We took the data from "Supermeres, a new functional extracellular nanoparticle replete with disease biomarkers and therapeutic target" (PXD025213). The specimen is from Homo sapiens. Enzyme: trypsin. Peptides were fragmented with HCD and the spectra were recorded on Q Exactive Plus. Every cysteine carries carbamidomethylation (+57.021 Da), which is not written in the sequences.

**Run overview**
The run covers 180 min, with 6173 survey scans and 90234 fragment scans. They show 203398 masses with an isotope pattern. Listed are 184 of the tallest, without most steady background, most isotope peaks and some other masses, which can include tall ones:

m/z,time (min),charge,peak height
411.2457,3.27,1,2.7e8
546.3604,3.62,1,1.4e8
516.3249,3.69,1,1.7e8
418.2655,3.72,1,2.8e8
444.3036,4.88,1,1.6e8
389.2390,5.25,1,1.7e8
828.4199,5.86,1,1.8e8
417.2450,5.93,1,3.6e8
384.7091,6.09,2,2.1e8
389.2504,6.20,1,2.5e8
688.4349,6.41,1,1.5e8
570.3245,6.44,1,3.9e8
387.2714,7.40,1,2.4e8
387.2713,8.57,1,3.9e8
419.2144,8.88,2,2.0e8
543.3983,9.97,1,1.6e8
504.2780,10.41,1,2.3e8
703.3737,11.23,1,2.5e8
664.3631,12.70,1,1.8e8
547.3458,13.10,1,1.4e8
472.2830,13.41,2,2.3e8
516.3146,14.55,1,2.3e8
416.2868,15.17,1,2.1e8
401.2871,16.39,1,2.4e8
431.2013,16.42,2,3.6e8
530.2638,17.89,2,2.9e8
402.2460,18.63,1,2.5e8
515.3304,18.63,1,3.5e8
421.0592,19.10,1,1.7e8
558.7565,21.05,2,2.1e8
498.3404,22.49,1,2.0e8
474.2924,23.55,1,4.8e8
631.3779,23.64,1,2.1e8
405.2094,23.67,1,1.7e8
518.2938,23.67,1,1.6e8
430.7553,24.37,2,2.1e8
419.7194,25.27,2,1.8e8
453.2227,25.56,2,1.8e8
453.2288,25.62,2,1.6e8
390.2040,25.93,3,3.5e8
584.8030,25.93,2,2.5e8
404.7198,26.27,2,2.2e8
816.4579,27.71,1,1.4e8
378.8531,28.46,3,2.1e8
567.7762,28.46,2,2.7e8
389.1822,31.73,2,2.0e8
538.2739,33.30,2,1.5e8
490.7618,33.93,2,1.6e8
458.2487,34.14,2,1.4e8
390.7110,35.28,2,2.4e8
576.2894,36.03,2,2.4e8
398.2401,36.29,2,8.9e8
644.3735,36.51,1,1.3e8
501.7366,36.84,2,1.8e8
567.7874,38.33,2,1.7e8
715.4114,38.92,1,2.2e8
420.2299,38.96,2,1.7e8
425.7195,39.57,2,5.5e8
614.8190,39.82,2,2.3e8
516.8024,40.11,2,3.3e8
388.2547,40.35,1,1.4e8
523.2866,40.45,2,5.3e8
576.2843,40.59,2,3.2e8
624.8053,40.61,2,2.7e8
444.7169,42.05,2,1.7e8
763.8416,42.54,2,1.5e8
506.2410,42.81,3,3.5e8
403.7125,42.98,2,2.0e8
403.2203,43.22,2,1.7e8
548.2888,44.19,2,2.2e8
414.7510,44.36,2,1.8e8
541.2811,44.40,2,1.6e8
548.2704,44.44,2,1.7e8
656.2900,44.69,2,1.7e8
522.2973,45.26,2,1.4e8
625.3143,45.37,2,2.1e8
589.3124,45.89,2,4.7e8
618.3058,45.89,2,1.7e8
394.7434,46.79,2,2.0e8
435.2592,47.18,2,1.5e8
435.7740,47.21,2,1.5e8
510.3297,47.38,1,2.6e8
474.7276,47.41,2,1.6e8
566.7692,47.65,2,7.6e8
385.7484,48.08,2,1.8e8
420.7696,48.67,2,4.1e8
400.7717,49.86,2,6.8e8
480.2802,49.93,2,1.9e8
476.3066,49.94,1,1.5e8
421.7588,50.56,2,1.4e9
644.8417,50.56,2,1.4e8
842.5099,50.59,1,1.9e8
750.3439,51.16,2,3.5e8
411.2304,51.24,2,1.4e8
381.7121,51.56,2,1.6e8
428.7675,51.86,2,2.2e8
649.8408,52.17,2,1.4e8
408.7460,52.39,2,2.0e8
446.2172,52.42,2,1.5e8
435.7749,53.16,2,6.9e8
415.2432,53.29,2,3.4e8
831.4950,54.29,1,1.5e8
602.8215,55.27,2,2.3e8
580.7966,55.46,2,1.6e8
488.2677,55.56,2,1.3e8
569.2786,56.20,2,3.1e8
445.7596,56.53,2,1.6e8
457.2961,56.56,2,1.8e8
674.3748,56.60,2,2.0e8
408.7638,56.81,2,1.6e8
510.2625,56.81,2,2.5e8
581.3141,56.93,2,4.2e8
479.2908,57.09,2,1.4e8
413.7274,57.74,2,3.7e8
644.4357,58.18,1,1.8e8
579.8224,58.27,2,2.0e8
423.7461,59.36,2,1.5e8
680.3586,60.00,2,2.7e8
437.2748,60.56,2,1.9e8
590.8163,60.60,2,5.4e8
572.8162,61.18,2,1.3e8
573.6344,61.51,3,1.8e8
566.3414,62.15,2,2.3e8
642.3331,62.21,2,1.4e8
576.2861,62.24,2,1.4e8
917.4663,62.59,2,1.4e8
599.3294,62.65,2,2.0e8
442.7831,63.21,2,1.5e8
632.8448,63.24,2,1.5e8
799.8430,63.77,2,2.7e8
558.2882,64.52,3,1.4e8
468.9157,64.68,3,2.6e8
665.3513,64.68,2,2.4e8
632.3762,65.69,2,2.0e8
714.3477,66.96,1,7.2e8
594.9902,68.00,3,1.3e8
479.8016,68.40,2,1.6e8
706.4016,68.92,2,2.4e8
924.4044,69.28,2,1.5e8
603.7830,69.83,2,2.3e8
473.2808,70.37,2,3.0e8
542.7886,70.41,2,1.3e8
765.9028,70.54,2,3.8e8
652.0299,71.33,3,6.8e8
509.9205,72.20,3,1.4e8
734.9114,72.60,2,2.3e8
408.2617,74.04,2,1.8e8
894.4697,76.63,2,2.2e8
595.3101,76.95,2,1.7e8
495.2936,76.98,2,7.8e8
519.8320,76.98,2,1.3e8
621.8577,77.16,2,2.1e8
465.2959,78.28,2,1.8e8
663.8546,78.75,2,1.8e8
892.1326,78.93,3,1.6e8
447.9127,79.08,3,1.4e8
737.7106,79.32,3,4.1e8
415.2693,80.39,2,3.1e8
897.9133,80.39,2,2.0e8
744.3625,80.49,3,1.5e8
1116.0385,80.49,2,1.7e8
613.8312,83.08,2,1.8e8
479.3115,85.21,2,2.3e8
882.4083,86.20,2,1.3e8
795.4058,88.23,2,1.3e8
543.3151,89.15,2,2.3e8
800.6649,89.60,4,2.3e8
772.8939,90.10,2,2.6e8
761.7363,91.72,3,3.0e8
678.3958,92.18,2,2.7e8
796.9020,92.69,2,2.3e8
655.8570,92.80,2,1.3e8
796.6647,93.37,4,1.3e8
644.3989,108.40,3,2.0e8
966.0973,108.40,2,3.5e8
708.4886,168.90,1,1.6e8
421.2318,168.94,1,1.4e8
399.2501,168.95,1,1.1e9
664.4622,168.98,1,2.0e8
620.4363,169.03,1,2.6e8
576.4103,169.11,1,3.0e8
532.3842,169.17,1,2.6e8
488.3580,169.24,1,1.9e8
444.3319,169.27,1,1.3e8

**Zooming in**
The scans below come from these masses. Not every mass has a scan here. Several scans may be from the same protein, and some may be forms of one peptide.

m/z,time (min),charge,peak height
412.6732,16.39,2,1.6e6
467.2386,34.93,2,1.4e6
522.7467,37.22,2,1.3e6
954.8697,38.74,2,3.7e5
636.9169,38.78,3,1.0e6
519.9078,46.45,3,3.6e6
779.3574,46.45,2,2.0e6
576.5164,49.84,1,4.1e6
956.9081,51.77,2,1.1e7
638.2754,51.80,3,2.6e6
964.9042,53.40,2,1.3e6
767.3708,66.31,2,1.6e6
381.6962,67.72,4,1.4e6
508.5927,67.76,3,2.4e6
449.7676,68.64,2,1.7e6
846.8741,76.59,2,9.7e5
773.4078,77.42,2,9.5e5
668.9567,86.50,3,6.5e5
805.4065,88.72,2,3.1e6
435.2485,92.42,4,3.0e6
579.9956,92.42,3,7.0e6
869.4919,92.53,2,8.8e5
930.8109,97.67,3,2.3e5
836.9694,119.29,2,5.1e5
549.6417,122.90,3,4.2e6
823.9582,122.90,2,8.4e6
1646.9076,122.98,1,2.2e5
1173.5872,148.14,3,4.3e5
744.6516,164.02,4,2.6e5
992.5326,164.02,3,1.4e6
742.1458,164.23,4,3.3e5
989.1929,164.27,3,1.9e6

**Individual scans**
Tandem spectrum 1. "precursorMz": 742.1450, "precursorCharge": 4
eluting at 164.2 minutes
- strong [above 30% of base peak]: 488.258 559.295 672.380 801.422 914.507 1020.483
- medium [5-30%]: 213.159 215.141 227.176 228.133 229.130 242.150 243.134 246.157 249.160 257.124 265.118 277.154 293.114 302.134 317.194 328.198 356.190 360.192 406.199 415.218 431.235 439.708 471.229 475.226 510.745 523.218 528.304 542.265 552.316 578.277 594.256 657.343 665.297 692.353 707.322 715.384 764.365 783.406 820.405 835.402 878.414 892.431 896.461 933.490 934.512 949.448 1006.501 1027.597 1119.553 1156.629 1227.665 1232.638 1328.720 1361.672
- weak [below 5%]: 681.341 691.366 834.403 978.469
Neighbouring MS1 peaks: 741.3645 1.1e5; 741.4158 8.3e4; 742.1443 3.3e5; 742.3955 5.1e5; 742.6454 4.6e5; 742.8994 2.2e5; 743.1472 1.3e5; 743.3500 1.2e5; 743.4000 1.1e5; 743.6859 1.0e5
Plausible peptides:
  VGAGAPVYM(+31.99)AAVLEYLTAEILELAGNAAR: very likely
Protein: Histone H2A type 2-A (H2AC18, Q6FI13) (or a close relative)
Peak assignments: {"internal-VL": 213.159, "internal-LT": 215.141, "internal-IL": 227.176, "b3+": 228.133, "y2-NH3+": 229.130, "internal-AAV": 242.150, "internal-LE": 243.134, "y2+": 246.157, "internal-YL-CO": 249.160, "internal-NAA": 257.124, "internal-EY-CO": 265.118, "internal-YL": 277.154, "internal-EY": 293.114, "internal-TAE": 302.134, "y3+": 317.194, "a5+": 328.198, "b5+": 356.190, "internal-PVY": 360.192, "internal-LEY": 406.199, "internal-LTAE": 415.218, "y4+": 431.235, "y5-NH3+": 471.229, "y5+": 488.258, "y6-NH3+": 542.265, "b7+": 552.316, "y6+": 559.295, "internal-PVYM(+31.99)A": 594.256, "internal-PVYM(+31.99)AA": 665.297, "y7+": 672.380, "b8+": 715.384, "y8-H2O+": 783.406, "y8+": 801.422, "b9+": 878.414, "y9+": 914.507, "b10+": 949.448, "b11+": 1020.483, "y10+": 1027.597, "b12+": 1119.553, "y11+": 1156.629, "y12+": 1227.665, "b13+": 1232.638, "y13+": 1328.720, "b14+": 1361.672}

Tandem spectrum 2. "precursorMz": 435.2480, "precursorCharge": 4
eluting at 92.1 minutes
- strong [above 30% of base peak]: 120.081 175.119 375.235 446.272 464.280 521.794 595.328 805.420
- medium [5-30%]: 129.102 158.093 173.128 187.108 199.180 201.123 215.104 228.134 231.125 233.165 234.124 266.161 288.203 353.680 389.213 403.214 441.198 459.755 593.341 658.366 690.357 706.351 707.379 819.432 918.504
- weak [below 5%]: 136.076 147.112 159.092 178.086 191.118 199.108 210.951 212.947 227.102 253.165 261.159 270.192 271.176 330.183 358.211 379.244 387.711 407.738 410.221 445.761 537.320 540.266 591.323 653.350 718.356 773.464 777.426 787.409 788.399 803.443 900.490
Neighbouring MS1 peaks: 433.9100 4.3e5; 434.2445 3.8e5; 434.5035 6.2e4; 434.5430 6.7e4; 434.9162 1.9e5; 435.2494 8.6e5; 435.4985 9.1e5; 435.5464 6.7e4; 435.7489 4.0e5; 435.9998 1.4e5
Plausible peptides:
  KHPEVDVLINFASLR: near certain
Protein: ATP-citrate synthase (ACLY, P53396)
Peak assignments: {"Imm-F": 120.081, "y1-NH3+": 158.093, "internal-SL-CO": 173.128, "y1+": 175.119, "internal-VD-CO": 187.108, "internal-PE-CO": 199.108, "internal-SL": 201.123, "internal-VD": 215.104, "internal-PE": 227.102, "internal-IN": 228.134, "b2+": 266.161, "y2-H2O+": 270.192, "y2-NH3+": 271.176, "y2+": 288.203, "b6++": 353.680, "y3-NH3+": 358.211, "y3+": 375.235, "b7++": 403.214, "internal-PEVD": 441.198, "y4+": 446.272, "b8++": 459.755, "internal-PEVDV": 540.266, "b5+": 591.323, "y5+": 593.341, "internal-PEVDVL": 653.350, "y6-NH3+": 690.357, "b6+": 706.351, "y6+": 707.379, "a7+": 777.426, "b7-H2O+": 787.409, "b7-NH3+": 788.399, "y7-NH3+": 803.443, "b7+": 805.420, "b8-H2O+": 900.490, "b8+": 918.504}

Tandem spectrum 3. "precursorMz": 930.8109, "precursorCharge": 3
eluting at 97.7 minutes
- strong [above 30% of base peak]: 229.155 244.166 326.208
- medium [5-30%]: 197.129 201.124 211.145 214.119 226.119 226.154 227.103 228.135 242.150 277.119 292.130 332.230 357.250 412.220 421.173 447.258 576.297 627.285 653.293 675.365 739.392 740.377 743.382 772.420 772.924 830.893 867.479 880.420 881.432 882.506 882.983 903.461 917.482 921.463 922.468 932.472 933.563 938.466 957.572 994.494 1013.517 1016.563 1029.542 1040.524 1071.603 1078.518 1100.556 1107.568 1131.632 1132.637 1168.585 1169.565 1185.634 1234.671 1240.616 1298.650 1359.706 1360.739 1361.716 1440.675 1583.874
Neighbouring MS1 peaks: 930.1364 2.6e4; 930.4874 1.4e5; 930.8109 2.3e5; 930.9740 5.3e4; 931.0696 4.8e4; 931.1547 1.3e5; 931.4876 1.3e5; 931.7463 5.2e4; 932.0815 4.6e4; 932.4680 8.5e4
Plausible peptides:
  IQFHN(+0.98)VKPEYLDAYNSLTEAVLPK: toss-up
  IQFHNVKPEYLDAYNSLTEAVLPK picked at isotope +1: long shot
Protein: Protein NipSnap homolog 1 (NIPSNAP1, Q9BPW8), if the peptide is right
Peak assignments under the best match: {"y2-H2O+": 226.154, "b2+": 242.150, "y2+": 244.166, "y3+": 357.250, "b6+": 740.377, "b12++": 743.382, "y9+": 957.572, "y10+": 1071.603, "y11+": 1234.671, "b10-NH3+": 1240.616}

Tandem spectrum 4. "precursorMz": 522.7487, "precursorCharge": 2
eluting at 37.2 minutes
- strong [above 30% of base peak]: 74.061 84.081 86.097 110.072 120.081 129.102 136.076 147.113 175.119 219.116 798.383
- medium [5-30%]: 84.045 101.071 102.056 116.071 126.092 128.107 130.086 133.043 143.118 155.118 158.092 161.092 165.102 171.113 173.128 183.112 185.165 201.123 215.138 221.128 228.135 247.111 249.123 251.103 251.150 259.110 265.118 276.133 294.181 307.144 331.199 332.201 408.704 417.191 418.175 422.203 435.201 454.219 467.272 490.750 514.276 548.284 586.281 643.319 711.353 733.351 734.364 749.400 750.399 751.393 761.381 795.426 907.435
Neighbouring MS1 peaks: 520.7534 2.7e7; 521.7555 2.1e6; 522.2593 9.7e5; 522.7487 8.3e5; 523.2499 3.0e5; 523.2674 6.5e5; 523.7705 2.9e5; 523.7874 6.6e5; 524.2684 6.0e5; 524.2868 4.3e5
Plausible peptides:
  M(+15.99)VSYIQCK: near certain
Protein: Ubiquitin carboxyl-terminal hydrolase 7 (USP7, Q93009)
Peak assignments: {"Imm-Q-NH3": 84.045, "Imm-K-NH3": 84.081, "Imm-L/I": 86.097, "Imm-Q": 101.071, "y1-H2O+": 129.102, "y1-NH3+": 130.086, "Imm-C(cam)": 133.043, "Imm-Y": 136.076, "y1+": 147.113, "b2-CH4SO+": 183.112, "a2+": 219.116, "b2+": 247.111, "y2+": 307.144, "y3-H2O+": 417.191, "y3-NH3+": 418.175, "y3+": 435.201, "p-CH4SO++": 490.750, "y4+": 548.284, "y5+": 711.353, "y6+": 798.383}

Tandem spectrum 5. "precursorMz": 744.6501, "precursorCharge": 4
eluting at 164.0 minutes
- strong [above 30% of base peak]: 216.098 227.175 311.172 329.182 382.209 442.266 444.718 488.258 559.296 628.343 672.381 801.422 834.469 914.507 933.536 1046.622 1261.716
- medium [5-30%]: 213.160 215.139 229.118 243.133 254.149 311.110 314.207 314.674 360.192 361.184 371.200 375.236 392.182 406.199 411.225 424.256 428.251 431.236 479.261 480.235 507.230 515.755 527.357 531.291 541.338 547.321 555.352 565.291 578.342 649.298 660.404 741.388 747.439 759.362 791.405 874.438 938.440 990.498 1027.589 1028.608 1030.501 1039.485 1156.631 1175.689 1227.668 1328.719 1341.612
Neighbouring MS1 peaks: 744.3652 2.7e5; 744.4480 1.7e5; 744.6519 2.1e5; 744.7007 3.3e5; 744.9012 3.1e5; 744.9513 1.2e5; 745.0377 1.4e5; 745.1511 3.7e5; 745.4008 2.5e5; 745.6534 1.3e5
Relative to scan 1, the neutral mass is about 10.02 Da heavier. Recurring here: that scan's y6+, y7+, y8+, y9+, y10+, y11+, y12+ and y13+. Moved by the same mass: that scan's b11+ to 1030.501.
Plausible peptides:
  (+26.02)-VGAGAPVYM(+15.99)AAVLEYLTAEILELAGNAAR: very likely
Protein: Histone H2A type 2-A (H2AC18, Q6FI13) (or a close relative)
Peak assignments: {"b3+": 254.149, "b4+": 311.172, "internal-PVY": 360.192, "b5+": 382.209, "internal-LEY": 406.199, "y4+": 431.236, "b6+": 479.261, "y5+": 488.258, "internal-PVYM(+15.99)": 507.230, "y6+": 559.296, "internal-PVYM(+15.99)AA": 649.298, "y7+": 672.381, "b8+": 741.388, "y8+": 801.422, "y9+": 914.507, "y10+": 1027.589, "b11+": 1030.501, "y11+": 1156.631, "y12+": 1227.668, "y13+": 1328.719}

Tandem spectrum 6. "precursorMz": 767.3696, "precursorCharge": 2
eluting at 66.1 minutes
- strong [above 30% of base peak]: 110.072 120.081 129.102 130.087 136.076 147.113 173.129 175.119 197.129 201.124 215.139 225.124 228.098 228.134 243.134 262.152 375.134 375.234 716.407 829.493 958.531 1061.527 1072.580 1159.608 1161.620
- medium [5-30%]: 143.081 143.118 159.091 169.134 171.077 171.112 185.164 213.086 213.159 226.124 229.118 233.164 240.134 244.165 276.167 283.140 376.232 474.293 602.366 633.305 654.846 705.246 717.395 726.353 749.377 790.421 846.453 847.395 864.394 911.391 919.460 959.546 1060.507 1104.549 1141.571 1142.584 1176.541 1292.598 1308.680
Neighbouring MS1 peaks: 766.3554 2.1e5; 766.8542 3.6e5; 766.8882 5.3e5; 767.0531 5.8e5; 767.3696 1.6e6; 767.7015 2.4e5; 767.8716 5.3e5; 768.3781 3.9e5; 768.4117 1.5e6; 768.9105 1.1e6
Plausible peptides:
  (+26.02)-SGGM(+15.99)SNELNNIISR: very likely
Protein: ATP-citrate synthase (ACLY, P53396)
Peak assignments: {"a2+": 143.081, "b2+": 171.077, "y1+": 175.119, "b3+": 228.098, "y2+": 262.152, "b4+": 375.134, "y3+": 375.234, "y5+": 602.366, "b7+": 705.246, "y6+": 716.407, "y7+": 829.493, "y8+": 958.531, "y9+": 1072.580, "y10-NH3+": 1142.584, "y10+": 1159.608}

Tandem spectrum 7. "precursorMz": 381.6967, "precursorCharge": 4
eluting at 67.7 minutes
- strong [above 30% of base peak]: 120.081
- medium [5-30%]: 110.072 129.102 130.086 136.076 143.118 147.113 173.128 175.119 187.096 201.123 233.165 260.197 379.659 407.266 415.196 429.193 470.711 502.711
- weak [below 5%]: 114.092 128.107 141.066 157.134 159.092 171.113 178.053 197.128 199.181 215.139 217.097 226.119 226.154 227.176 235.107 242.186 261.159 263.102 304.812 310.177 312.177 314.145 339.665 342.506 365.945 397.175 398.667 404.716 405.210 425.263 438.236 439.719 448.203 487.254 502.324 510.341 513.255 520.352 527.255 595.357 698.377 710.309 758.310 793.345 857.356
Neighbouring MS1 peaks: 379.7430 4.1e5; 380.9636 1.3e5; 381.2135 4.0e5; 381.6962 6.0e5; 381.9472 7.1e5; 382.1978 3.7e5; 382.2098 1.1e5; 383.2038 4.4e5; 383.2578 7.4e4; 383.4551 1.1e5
Plausible peptides:
  FDKDHDVM(+15.99)LFLK: near certain
Protein: Ubiquitin carboxyl-terminal hydrolase 7 (USP7, Q93009)
Peak assignments: {"Imm-H": 110.072, "Imm-F": 120.081, "y1-H2O+": 129.102, "y1-NH3+": 130.086, "y1+": 147.113, "b3-H2O++": 187.096, "internal-LF-CO": 233.165, "a2+": 235.107, "y2-H2O+": 242.186, "y2+": 260.197, "internal-LF": 261.159, "b2+": 263.102, "b6++": 379.659, "y3+": 407.266, "b7++": 429.193, "b8++": 502.711, "y4+": 520.352, "b6+": 758.310}

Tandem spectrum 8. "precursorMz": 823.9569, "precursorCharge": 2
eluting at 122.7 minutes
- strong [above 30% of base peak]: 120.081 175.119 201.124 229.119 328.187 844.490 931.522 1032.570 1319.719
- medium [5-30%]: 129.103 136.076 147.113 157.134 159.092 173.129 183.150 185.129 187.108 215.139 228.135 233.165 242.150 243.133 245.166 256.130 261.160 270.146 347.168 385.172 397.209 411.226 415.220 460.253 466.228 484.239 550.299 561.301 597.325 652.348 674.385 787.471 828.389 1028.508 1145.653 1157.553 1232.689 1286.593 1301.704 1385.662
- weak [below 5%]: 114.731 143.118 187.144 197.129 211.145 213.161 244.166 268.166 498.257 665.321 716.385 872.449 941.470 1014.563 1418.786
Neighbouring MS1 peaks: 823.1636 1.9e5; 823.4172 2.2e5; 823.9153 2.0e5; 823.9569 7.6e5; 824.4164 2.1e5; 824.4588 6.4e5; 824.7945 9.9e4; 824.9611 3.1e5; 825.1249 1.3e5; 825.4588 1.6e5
Plausible peptides:
  DLVSSLTSGLLTIGDR: near certain
Protein: ATP-citrate synthase (ACLY, P53396)
Peak assignments: {"y1+": 175.119, "internal-VS": 187.108, "internal-LT-CO": 187.144, "internal-LT-H2O": 197.129, "a2+": 201.124, "internal-LV": 213.161, "internal-LT": 215.139, "b2+": 229.119, "b3+": 328.187, "y3+": 347.168, "b4-H2O+": 397.209, "b4+": 415.220, "y4+": 460.253, "b5-H2O+": 484.239, "y5+": 561.301, "b6-H2O+": 597.325, "y6+": 674.385, "b7+": 716.385, "y7+": 787.471, "y8+": 844.490, "y9+": 931.522, "y10-H2O+": 1014.563, "y10+": 1032.570, "y11+": 1145.653, "y12+": 1232.689, "y13-H2O+": 1301.704, "y13+": 1319.719, "y14+": 1418.786}

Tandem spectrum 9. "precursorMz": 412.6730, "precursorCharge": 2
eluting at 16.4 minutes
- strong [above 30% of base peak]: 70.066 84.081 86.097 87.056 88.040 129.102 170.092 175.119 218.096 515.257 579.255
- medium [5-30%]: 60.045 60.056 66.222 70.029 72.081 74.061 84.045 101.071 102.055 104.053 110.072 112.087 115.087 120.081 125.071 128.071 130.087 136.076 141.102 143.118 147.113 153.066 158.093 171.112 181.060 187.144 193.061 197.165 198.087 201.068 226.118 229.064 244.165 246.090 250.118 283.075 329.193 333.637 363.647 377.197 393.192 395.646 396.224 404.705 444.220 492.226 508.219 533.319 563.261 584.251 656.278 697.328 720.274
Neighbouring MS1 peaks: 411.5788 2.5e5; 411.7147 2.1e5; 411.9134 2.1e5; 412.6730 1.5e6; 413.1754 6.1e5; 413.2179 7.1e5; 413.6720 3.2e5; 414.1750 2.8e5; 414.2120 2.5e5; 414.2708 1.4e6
Plausible peptides:
  NMADAM(+15.99)R: near certain
Protein: ATP-citrate synthase (ACLY, P53396)
Peak assignments: {"a1+": 87.056, "Imm-D": 88.040, "Imm-M": 104.053, "Imm-R-NH3": 112.087, "y1-NH3+": 158.093, "y1+": 175.119, "a2+": 218.096, "b2-NH3+": 229.064, "b2+": 246.090, "y3-CH4SO+": 329.193, "y3+": 393.192, "y4-CH4SO+": 444.220, "y4+": 508.219, "y5-CH4SO+": 515.257, "y5+": 579.255}

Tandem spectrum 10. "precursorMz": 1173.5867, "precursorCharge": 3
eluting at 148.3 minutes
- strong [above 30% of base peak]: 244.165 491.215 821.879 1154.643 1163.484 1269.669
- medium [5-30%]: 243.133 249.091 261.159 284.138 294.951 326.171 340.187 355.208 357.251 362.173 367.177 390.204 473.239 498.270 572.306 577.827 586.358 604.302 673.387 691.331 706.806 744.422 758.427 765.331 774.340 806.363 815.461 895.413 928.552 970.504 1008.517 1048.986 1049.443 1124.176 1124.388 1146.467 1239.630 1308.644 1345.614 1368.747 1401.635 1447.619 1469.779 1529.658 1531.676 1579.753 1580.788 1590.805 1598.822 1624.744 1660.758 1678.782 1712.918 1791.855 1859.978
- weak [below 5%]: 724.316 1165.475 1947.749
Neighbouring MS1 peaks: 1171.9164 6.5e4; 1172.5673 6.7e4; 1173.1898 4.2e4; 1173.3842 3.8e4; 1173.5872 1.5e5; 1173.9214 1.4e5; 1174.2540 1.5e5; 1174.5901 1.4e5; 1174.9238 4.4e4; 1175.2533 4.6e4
Plausible peptides:
  TM(+15.99)IELSDNENPWTIFLETVDPELAASGATLPK: near certain
Protein: Ubiquitin carboxyl-terminal hydrolase 7 (USP7, Q93009)
Peak assignments: {"internal-IE": 243.133, "y2+": 244.165, "b2+": 249.091, "internal-IF": 261.159, "internal-PW": 284.138, "internal-PEL": 340.187, "y3+": 357.251, "b3+": 362.173, "internal-FLE": 390.204, "b4+": 491.215, "internal-PWTI": 498.270, "y12++": 577.827, "y6+": 586.358, "b5+": 604.302, "y7+": 673.387, "b6+": 691.331, "y8+": 744.422, "internal-PWTIFL": 758.427, "b7+": 806.363, "y9+": 815.461, "y10+": 928.552, "b9+": 1049.443, "b10-NH3+": 1146.467, "y12+": 1154.643, "b10+": 1163.484, "y13+": 1269.669, "y14+": 1368.747, "y15+": 1469.779, "b13-H2O+": 1529.658, "y16-H2O+": 1580.788, "y16+": 1598.822, "b14+": 1660.758}

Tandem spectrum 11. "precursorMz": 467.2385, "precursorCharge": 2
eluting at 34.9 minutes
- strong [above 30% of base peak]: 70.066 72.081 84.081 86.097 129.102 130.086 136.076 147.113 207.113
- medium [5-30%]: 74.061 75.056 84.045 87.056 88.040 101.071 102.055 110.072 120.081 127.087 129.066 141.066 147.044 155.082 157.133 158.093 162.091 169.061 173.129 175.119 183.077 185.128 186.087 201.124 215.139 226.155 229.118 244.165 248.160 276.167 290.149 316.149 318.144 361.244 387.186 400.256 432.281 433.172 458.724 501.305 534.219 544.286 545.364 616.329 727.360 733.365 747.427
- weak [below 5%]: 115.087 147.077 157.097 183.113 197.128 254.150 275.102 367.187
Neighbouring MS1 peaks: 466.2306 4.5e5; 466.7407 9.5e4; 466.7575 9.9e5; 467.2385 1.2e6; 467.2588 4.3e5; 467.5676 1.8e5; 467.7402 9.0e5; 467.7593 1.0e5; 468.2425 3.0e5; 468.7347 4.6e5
Plausible peptides:
  (+26.02)-YQDTPGVK: very likely
Protein: ATP-citrate synthase (ACLY, P53396)
Peak assignments: {"Imm-P": 70.066, "Imm-V": 72.081, "Imm-T": 74.061, "Imm-Q-NH3": 84.045, "Imm-K-NH3": 84.081, "Imm-D": 88.040, "Imm-Q": 101.071, "y1-H2O+": 129.102, "y1-NH3+": 130.086, "Imm-Y": 136.076, "y1+": 147.113, "a1+": 162.091, "internal-PGV": 254.150, "a2+": 290.149, "b2+": 318.144, "y4+": 400.256, "b3+": 433.172, "p-NH3++": 458.724, "y5+": 501.305, "b4+": 534.219, "y6+": 616.329, "y7-NH3+": 727.360}

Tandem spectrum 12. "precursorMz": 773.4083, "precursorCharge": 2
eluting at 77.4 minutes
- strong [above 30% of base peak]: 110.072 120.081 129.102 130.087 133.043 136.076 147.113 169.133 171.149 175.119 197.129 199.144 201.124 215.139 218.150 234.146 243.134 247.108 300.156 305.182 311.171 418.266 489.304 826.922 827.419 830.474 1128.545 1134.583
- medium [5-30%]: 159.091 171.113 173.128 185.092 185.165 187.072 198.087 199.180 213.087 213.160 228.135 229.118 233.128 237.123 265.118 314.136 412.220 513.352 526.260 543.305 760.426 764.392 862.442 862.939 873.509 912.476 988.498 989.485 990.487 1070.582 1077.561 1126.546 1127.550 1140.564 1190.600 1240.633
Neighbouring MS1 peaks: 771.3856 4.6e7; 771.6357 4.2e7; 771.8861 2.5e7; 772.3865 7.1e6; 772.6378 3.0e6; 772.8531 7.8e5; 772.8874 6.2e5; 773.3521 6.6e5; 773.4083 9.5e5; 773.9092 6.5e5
Plausible peptides:
  (+26.02)-IGNTGGM(+15.99)LDNILASK: very likely
Protein: ATP-citrate synthase (ACLY, P53396)
Peak assignments: {"y1-H2O+": 129.102, "y1-NH3+": 130.087, "y1+": 147.113, "a2+": 169.133, "b2+": 197.129, "y2+": 234.146, "y3+": 305.182, "b3+": 311.171, "b4+": 412.220, "y4+": 418.266, "b6+": 526.260, "y7+": 760.426, "p-H2O++": 764.392, "y8+": 873.509, "y11-CH4SO+": 1070.582, "y10+": 1077.561, "b11+": 1128.545, "y11+": 1134.583}

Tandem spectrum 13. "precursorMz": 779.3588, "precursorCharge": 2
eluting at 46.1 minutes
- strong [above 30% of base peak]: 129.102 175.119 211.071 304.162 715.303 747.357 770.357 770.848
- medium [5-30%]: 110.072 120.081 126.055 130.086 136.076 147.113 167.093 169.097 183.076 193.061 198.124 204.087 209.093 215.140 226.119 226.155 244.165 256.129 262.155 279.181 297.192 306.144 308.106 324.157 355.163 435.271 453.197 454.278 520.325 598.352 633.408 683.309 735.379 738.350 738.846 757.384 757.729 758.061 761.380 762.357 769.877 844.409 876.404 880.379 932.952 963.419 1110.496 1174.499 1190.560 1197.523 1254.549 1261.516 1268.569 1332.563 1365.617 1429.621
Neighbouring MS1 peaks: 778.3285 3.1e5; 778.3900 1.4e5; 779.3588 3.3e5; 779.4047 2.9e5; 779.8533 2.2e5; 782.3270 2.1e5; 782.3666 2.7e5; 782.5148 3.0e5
Plausible peptides:
  KPASFM(+15.99)TSICDER: near certain
Protein: ATP-citrate synthase (ACLY, P53396)
Peak assignments: {"Imm-F": 120.081, "y1+": 175.119, "b2+": 226.155, "internal-PAS": 256.129, "b3-H2O+": 279.181, "b3+": 297.192, "y2+": 304.162, "internal-ASF": 306.144, "y12-CH4SO++": 683.309, "y12++": 715.303, "p-CH4SO++": 747.357, "b7-NH3+": 762.357, "p-H2O++": 770.357, "p-NH3++": 770.848, "y7+": 880.379, "y8-CH4SO+": 963.419, "y10-CH4SO+": 1197.523, "b11+": 1254.549, "y10+": 1261.516, "y11+": 1332.563, "y12-CH4SO+": 1365.617, "y12+": 1429.621}

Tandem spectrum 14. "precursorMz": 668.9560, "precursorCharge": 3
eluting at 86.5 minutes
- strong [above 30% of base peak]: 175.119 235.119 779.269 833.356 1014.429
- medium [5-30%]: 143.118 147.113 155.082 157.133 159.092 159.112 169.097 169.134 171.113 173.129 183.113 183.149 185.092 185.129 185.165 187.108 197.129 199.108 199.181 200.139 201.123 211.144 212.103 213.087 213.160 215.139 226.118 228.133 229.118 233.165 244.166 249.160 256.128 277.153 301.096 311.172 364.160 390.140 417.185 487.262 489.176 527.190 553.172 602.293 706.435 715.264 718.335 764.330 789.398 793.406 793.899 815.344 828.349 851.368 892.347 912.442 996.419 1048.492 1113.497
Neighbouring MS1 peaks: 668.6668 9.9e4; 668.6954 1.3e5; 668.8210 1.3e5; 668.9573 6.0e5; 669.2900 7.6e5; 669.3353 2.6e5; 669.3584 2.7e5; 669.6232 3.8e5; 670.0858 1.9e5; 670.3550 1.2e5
Plausible peptides:
  HPWDDISYVLPEHM(+31.99)SM(+15.99): toss-up
Protein: ATP-citrate synthase (ACLY, P53396), if the peptide is right
Peak assignments: {"Imm-W": 159.092, "b2+": 235.119, "internal-PEH": 364.160, "y6++": 390.140, "b7-H2O++": 417.185, "y4-CH4SO+": 489.176, "internal-PEHM(+31.99)": 527.190, "y4+": 553.172, "b6+": 764.330, "y6+": 779.269, "y7-CH4SO+": 828.349, "b7-H2O+": 833.356, "b7+": 851.368, "y7+": 892.347, "b8-H2O+": 996.419, "b8+": 1014.429, "b9+": 1113.497}

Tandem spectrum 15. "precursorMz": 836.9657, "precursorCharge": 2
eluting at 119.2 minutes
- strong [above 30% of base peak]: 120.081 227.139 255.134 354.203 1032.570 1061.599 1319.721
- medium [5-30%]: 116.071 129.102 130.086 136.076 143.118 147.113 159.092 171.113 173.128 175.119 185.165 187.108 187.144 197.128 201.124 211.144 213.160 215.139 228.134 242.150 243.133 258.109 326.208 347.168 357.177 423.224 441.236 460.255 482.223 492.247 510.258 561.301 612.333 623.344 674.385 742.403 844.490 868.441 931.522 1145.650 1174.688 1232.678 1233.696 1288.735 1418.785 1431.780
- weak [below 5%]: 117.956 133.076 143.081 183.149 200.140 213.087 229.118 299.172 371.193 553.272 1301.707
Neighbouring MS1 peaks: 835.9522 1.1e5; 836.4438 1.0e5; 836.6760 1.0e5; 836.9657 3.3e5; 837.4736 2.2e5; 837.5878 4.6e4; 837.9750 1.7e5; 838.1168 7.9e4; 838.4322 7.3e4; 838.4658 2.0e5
Compared with scan 8, this peptide measures about 26.02 Da heavier. The peaks in common include scan 8's y6+, y8+, y9+, y10+, y11+, y12+, y13+ and y14+. Moved by the same mass: scan 8's b2+ to 255.134, b3+ to 354.203, b4+ to 441.236, b7+ to 742.403.
Plausible peptides:
  (+26.02)-DLVSSLTSGLLTIGDR: very likely
Protein: ATP-citrate synthase (ACLY, P53396)
Peak assignments: {"internal-GL-CO": 143.118, "internal-GL": 171.113, "internal-SL-CO": 173.128, "y1+": 175.119, "internal-LV-CO": 185.165, "internal-VS": 187.108, "internal-LT-CO": 187.144, "internal-LT-H2O": 197.128, "internal-SL": 201.124, "internal-LV": 213.160, "internal-LT": 215.139, "a2+": 227.139, "b2+": 255.134, "a3+": 326.208, "y3+": 347.168, "b3+": 354.203, "b4-H2O+": 423.224, "b4+": 441.236, "y4+": 460.255, "b5-H2O+": 510.258, "y5+": 561.301, "b6-H2O+": 623.344, "y6+": 674.385, "b7+": 742.403, "y8+": 844.490, "b9-H2O+": 868.441, "y9+": 931.522, "y10+": 1032.570, "y11+": 1145.650, "y12+": 1232.678, "y13-H2O+": 1301.707, "y13+": 1319.721, "y14+": 1418.785}

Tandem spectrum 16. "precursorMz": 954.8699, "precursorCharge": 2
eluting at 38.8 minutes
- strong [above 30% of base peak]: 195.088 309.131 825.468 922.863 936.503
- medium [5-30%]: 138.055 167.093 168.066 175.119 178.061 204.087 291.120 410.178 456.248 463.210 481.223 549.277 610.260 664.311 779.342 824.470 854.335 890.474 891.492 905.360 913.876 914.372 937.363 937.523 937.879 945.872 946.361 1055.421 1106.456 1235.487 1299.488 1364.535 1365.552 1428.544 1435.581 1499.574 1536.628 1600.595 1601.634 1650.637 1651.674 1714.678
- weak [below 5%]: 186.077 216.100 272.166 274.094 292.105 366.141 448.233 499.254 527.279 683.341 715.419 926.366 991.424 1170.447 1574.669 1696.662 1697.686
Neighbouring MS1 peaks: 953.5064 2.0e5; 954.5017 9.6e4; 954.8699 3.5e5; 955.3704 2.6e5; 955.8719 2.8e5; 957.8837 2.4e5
Plausible peptides:
  GHNTAEEDM(+15.99)EDDTSWR: near certain
Protein: Ubiquitin carboxyl-terminal hydrolase 7 (USP7, Q93009)
Peak assignments: {"a2+": 167.093, "y1+": 175.119, "b2+": 195.088, "internal-NT": 216.100, "b3-H2O+": 291.120, "b3-NH3+": 292.105, "b3+": 309.131, "b4+": 410.178, "y3+": 448.233, "b5-H2O+": 463.210, "b5+": 481.223, "y4+": 549.277, "b6+": 610.260, "y5+": 664.311, "y6+": 779.342, "b8+": 854.335, "y15++": 926.366, "p-H2O++": 945.872, "p-NH3++": 946.361, "y8-CH4SO+": 991.424, "y8+": 1055.421, "y9+": 1170.447, "y10-CH4SO+": 1235.487, "y10+": 1299.488, "y11-CH4SO+": 1364.535, "y11+": 1428.544, "y12-CH4SO+": 1435.581, "y12+": 1499.574, "y13-CH4SO+": 1536.628, "y13+": 1600.595, "y14-H2O+": 1696.662, "y14+": 1714.678}

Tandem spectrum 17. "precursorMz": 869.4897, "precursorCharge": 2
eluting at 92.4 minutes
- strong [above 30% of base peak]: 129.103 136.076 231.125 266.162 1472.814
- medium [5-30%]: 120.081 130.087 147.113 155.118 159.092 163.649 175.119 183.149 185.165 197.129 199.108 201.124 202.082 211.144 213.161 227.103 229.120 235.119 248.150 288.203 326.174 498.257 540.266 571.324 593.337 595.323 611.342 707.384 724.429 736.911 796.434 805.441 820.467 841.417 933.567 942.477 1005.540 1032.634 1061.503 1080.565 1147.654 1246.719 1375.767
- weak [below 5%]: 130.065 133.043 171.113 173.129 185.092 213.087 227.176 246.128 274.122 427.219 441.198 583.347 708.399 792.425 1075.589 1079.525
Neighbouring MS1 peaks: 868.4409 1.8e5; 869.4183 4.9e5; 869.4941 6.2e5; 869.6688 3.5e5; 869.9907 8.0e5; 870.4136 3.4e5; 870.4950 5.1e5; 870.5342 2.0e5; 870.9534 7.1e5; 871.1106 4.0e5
Same neutral mass as scan 2, at another charge and at about the same time. Shared peaks include scan 2's b2+, y1+, y2+, y5+ and y6+.
Plausible peptides:
  KHPEVDVLINFASLR: near certain
Protein: ATP-citrate synthase (ACLY, P53396)
Peak assignments: {"Imm-F": 120.081, "y1+": 175.119, "b2-H2O+": 248.150, "b2+": 266.162, "y2+": 288.203, "internal-PEV": 326.174, "internal-PEVD": 441.198, "internal-PEVDV": 540.266, "y5+": 593.337, "y6+": 707.384, "y13++": 736.911, "y14-H2O++": 796.434, "y14++": 805.441, "y7+": 820.467, "y10+": 1147.654, "y11+": 1246.719, "y12+": 1375.767, "y13+": 1472.814}

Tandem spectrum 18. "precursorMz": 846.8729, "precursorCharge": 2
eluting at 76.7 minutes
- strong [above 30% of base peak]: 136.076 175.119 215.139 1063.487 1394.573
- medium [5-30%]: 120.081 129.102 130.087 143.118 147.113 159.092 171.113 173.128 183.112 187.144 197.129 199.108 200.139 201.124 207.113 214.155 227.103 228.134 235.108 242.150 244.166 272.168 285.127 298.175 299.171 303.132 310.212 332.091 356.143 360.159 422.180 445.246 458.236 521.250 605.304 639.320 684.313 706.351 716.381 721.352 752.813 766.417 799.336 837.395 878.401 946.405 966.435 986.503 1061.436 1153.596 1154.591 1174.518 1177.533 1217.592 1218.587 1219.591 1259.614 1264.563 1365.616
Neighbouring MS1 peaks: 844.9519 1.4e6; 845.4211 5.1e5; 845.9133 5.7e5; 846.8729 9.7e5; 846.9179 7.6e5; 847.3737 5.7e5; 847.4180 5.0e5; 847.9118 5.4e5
Plausible peptides:
  AVQGM(+31.99)LDFDYVCSR: very likely
Protein: ATP-citrate synthase (ACLY, P53396)
Peak assignments: {"Imm-F": 120.081, "Imm-Y": 136.076, "a2+": 143.118, "b2+": 171.113, "y1+": 175.119, "b3+": 299.171, "y3+": 422.180, "y4+": 521.250, "y5+": 684.313, "y12-H2O++": 752.813, "y6+": 799.336, "y7+": 946.405, "y8+": 1061.436, "y9+": 1174.518, "y11+": 1394.573}

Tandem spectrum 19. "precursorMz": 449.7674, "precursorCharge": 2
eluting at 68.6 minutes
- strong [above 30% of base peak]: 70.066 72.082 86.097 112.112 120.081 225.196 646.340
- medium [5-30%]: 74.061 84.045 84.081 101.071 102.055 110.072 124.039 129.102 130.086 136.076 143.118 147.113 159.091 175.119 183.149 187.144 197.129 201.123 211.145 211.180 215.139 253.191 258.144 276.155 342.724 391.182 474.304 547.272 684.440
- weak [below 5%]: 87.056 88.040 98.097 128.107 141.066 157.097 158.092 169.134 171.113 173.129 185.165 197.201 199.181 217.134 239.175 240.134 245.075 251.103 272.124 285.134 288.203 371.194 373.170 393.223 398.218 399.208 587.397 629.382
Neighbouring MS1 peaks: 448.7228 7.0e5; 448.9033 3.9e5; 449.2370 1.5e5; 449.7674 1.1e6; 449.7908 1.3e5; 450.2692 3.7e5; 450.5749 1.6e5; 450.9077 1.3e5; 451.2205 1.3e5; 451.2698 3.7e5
Plausible peptides:
  (+26.02)-LLVGVDEK: very likely
Protein: ATP-citrate synthase (ACLY, P53396)
Peak assignments: {"Imm-V": 72.082, "Imm-E-H2O": 84.045, "Imm-K-NH3": 84.081, "Imm-L/I": 86.097, "Imm-D": 88.040, "Imm-E": 102.055, "a1+": 112.112, "y1-H2O+": 129.102, "y1-NH3+": 130.086, "y1+": 147.113, "internal-VG": 157.097, "a2+": 225.196, "internal-DE": 245.075, "b2+": 253.191, "y2-H2O+": 258.144, "internal-GVD": 272.124, "y2+": 276.155, "internal-VGVD": 371.194, "y3-H2O+": 373.170, "y3+": 391.182, "y5+": 547.272, "y6+": 646.340}

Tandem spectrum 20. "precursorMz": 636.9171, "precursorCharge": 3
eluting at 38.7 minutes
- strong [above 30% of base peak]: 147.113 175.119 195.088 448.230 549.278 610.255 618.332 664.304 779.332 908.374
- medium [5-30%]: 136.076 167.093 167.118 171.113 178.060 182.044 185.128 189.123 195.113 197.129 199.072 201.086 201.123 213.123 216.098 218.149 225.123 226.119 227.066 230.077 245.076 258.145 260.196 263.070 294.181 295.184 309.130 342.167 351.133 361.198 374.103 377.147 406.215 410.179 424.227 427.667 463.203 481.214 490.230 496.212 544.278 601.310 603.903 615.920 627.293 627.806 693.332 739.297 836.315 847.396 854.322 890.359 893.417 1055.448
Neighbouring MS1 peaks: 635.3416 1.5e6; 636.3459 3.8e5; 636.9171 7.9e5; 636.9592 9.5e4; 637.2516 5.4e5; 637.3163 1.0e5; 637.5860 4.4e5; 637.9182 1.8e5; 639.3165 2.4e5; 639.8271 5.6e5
Same neutral mass as scan 16, at another charge and at about the same time. Recurring here: scan 16's b5+, b6+, b8+, y1+, y3+, y4+, y5+ and y6+.
Plausible peptides:
  GHNTAEEDM(+15.99)EDDTSWR: near certain
Protein: Ubiquitin carboxyl-terminal hydrolase 7 (USP7, Q93009)
Peak assignments: {"a2+": 167.093, "y1+": 175.119, "b2+": 195.088, "internal-AE": 201.086, "internal-NT": 216.098, "internal-ED-H2O": 227.066, "internal-ED": 245.076, "internal-DM(+15.99)": 263.070, "b3+": 309.130, "y2+": 361.198, "b4+": 410.179, "b8++": 427.667, "y3+": 448.230, "b5-H2O+": 463.203, "b5+": 481.214, "y4+": 549.278, "b6+": 610.255, "y5+": 664.304, "b7+": 739.297, "y6+": 779.332, "b8-H2O+": 836.315, "b8+": 854.322, "y7-H2O+": 890.359, "y7+": 908.374}

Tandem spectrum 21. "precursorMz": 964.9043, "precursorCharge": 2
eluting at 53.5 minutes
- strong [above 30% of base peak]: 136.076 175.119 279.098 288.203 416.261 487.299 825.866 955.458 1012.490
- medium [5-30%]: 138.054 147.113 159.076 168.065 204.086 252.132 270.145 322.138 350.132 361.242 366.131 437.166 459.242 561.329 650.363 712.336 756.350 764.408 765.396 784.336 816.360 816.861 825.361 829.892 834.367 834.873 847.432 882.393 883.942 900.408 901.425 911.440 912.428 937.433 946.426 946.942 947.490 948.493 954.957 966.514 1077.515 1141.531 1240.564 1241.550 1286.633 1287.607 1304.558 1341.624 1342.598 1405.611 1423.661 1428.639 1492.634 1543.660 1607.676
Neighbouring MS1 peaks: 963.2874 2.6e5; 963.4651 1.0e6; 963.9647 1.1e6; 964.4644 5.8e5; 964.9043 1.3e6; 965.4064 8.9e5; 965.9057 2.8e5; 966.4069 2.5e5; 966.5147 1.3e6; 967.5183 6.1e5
Plausible peptides:
  SAYDSTM(+31.99)ETM(+15.99)NYAQIR: very likely
Protein: ATP-citrate synthase (ACLY, P53396)
Peak assignments: {"Imm-Y": 136.076, "b2+": 159.076, "y1+": 175.119, "internal-YD": 279.098, "y2+": 288.203, "b3+": 322.138, "internal-AYD": 350.132, "internal-YDS": 366.131, "y3+": 416.261, "b4+": 437.166, "y4+": 487.299, "y5+": 650.363, "y6+": 764.408, "y7+": 911.440, "y8-CH4SO+": 948.493, "y8+": 1012.490, "y9+": 1141.531, "y10-CH4SO+": 1240.564, "y10+": 1304.558, "y11+": 1405.611, "y12-CH4SO+": 1428.639, "y12+": 1492.634, "y13-CH4SO+": 1543.660, "y13+": 1607.676}

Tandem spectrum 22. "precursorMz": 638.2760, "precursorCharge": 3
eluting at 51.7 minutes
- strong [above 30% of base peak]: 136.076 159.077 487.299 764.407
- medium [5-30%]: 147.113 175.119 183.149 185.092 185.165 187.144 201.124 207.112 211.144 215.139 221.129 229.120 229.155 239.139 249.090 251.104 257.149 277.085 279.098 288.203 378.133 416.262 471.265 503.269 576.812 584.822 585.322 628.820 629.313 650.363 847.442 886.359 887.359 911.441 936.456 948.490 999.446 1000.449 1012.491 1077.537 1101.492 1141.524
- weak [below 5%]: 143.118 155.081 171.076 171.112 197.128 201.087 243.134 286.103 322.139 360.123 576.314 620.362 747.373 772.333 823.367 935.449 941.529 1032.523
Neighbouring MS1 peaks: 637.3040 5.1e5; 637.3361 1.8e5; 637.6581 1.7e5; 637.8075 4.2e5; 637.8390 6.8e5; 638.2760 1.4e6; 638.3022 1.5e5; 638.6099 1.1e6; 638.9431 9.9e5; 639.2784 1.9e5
Compared with scan 21, this peptide measures about 15.99 Da lighter. Shared peaks include scan 21's y2+, y3+, y4+, y5+, y6+, y7+, y8+ and y9+.
Plausible peptides:
  SAYDSTM(+15.99)ETM(+15.99)NYAQIR: near certain
Protein: ATP-citrate synthase (ACLY, P53396)
Peak assignments: {"Imm-Y": 136.076, "b2+": 159.077, "y1+": 175.119, "internal-TM(+15.99)": 249.090, "internal-YD-CO": 251.104, "internal-M(+15.99)E": 277.085, "internal-YD": 279.098, "y2+": 288.203, "b3+": 322.139, "internal-TM(+15.99)E-H2O": 360.123, "internal-TM(+15.99)E": 378.133, "y3+": 416.262, "y4+": 487.299, "y5+": 650.363, "y6-NH3+": 747.373, "y6+": 764.407, "y7-CH4SO+": 847.442, "y7+": 911.441, "y8-CH4SO+": 948.490, "y8+": 1012.491, "y9-CH4SO+": 1077.537, "y9+": 1141.524}

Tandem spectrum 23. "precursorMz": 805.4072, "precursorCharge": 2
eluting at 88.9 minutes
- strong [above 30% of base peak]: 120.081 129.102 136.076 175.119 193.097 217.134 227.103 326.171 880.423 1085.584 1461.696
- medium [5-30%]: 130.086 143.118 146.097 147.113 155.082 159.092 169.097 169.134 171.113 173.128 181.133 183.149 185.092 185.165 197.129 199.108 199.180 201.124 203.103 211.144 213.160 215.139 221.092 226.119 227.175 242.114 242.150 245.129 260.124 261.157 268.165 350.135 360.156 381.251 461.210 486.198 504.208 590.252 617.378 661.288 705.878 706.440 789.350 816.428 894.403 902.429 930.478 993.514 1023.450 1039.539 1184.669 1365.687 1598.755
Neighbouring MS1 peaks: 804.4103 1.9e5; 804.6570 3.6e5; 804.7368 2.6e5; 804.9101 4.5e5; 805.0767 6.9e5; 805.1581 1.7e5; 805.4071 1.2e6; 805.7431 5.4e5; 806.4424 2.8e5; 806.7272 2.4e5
Plausible peptides:
  (+26.02)-AFDSGIIPM(+15.99)EFVNK: very likely
Protein: ATP-citrate synthase (ACLY, P53396)
Peak assignments: {"Imm-F": 120.081, "y1-H2O+": 129.102, "y1-NH3+": 130.086, "y1+": 147.113, "a2+": 217.134, "b2+": 245.129, "y2+": 261.157, "internal-FDS": 350.135, "b3+": 360.156, "internal-GIIP": 381.251, "b5-H2O+": 486.198, "b5+": 504.208, "y7-CH4SO+": 816.428, "y7+": 880.423, "y8+": 993.514, "y12+": 1365.687}

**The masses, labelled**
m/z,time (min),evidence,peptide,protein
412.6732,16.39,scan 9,NMADAM(+15.99)R,ACLY
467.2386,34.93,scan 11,(+26.02)-YQDTPGVK,ACLY
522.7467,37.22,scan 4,M(+15.99)VSYIQCK,USP7
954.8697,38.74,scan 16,GHNTAEEDM(+15.99)EDDTSWR,USP7
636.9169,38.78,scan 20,GHNTAEEDM(+15.99)EDDTSWR,USP7
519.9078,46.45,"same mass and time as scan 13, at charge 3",KPASFM(+15.99)TSICDER,ACLY
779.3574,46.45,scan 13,KPASFM(+15.99)TSICDER,ACLY
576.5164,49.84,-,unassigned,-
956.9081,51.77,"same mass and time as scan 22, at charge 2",SAYDSTM(+15.99)ETM(+15.99)NYAQIR,ACLY
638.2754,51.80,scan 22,SAYDSTM(+15.99)ETM(+15.99)NYAQIR,ACLY
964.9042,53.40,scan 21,SAYDSTM(+31.99)ETM(+15.99)NYAQIR,ACLY
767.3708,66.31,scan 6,(+26.02)-SGGM(+15.99)SNELNNIISR,ACLY
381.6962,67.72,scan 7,FDKDHDVM(+15.99)LFLK,USP7
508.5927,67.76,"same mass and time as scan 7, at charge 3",FDKDHDVM(+15.99)LFLK,USP7
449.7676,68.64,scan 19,(+26.02)-LLVGVDEK,ACLY
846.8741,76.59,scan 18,AVQGM(+31.99)LDFDYVCSR,ACLY
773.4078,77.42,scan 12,(+26.02)-IGNTGGM(+15.99)LDNILASK,ACLY
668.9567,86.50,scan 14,HPWDDISYVLPEHM(+31.99)SM(+15.99) (only a guess),"ACLY, if the peptide is right"
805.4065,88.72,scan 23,(+26.02)-AFDSGIIPM(+15.99)EFVNK,ACLY
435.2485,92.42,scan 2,KHPEVDVLINFASLR,ACLY
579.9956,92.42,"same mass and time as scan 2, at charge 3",KHPEVDVLINFASLR,ACLY
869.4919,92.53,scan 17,KHPEVDVLINFASLR,ACLY
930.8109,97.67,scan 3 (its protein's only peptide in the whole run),IQFHN(+0.98)VKPEYLDAYNSLTEAVLPK (uncertain),"NIPSNAP1, if the peptide is right (rests on one peptide)"
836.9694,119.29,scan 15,(+26.02)-DLVSSLTSGLLTIGDR,ACLY
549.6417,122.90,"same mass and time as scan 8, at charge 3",DLVSSLTSGLLTIGDR,ACLY
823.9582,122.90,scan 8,DLVSSLTSGLLTIGDR,ACLY
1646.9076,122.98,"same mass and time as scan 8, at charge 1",DLVSSLTSGLLTIGDR,ACLY
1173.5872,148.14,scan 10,TM(+15.99)IELSDNENPWTIFLETVDPELAASGATLPK,USP7
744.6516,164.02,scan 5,(+26.02)-VGAGAPVYM(+15.99)AAVLEYLTAEILELAGNAAR,H2AC18 (or a close relative)
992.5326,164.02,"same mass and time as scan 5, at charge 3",(+26.02)-VGAGAPVYM(+15.99)AAVLEYLTAEILELAGNAAR,H2AC18 (or a close relative)
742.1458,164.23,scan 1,VGAGAPVYM(+31.99)AAVLEYLTAEILELAGNAAR,H2AC18 (or a close relative)
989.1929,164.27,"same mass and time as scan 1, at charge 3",VGAGAPVYM(+31.99)AAVLEYLTAEILELAGNAAR,H2AC18 (or a close relative)

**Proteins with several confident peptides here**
- Scans 2, 6, 8, 9, 11, 12, 13, 15, 17, 18, 19, 21, 22 and 23: 11 peptides of ATP-citrate synthase (ACLY, P53396). These scans cover residues 152-159, 508-521, 555-592, 636-650, 663-676, 704-711, 836-848, 919-934 and 949-962 of its 1101 residues. Scan 14 may belong here too.
- Scans 4, 7, 10, 16 and 20: 4 peptides of Ubiquitin carboxyl-terminal hydrolase 7 (USP7, Q93009). These scans cover residues 51-66, 328-335 and 647-690 of its 1102 residues.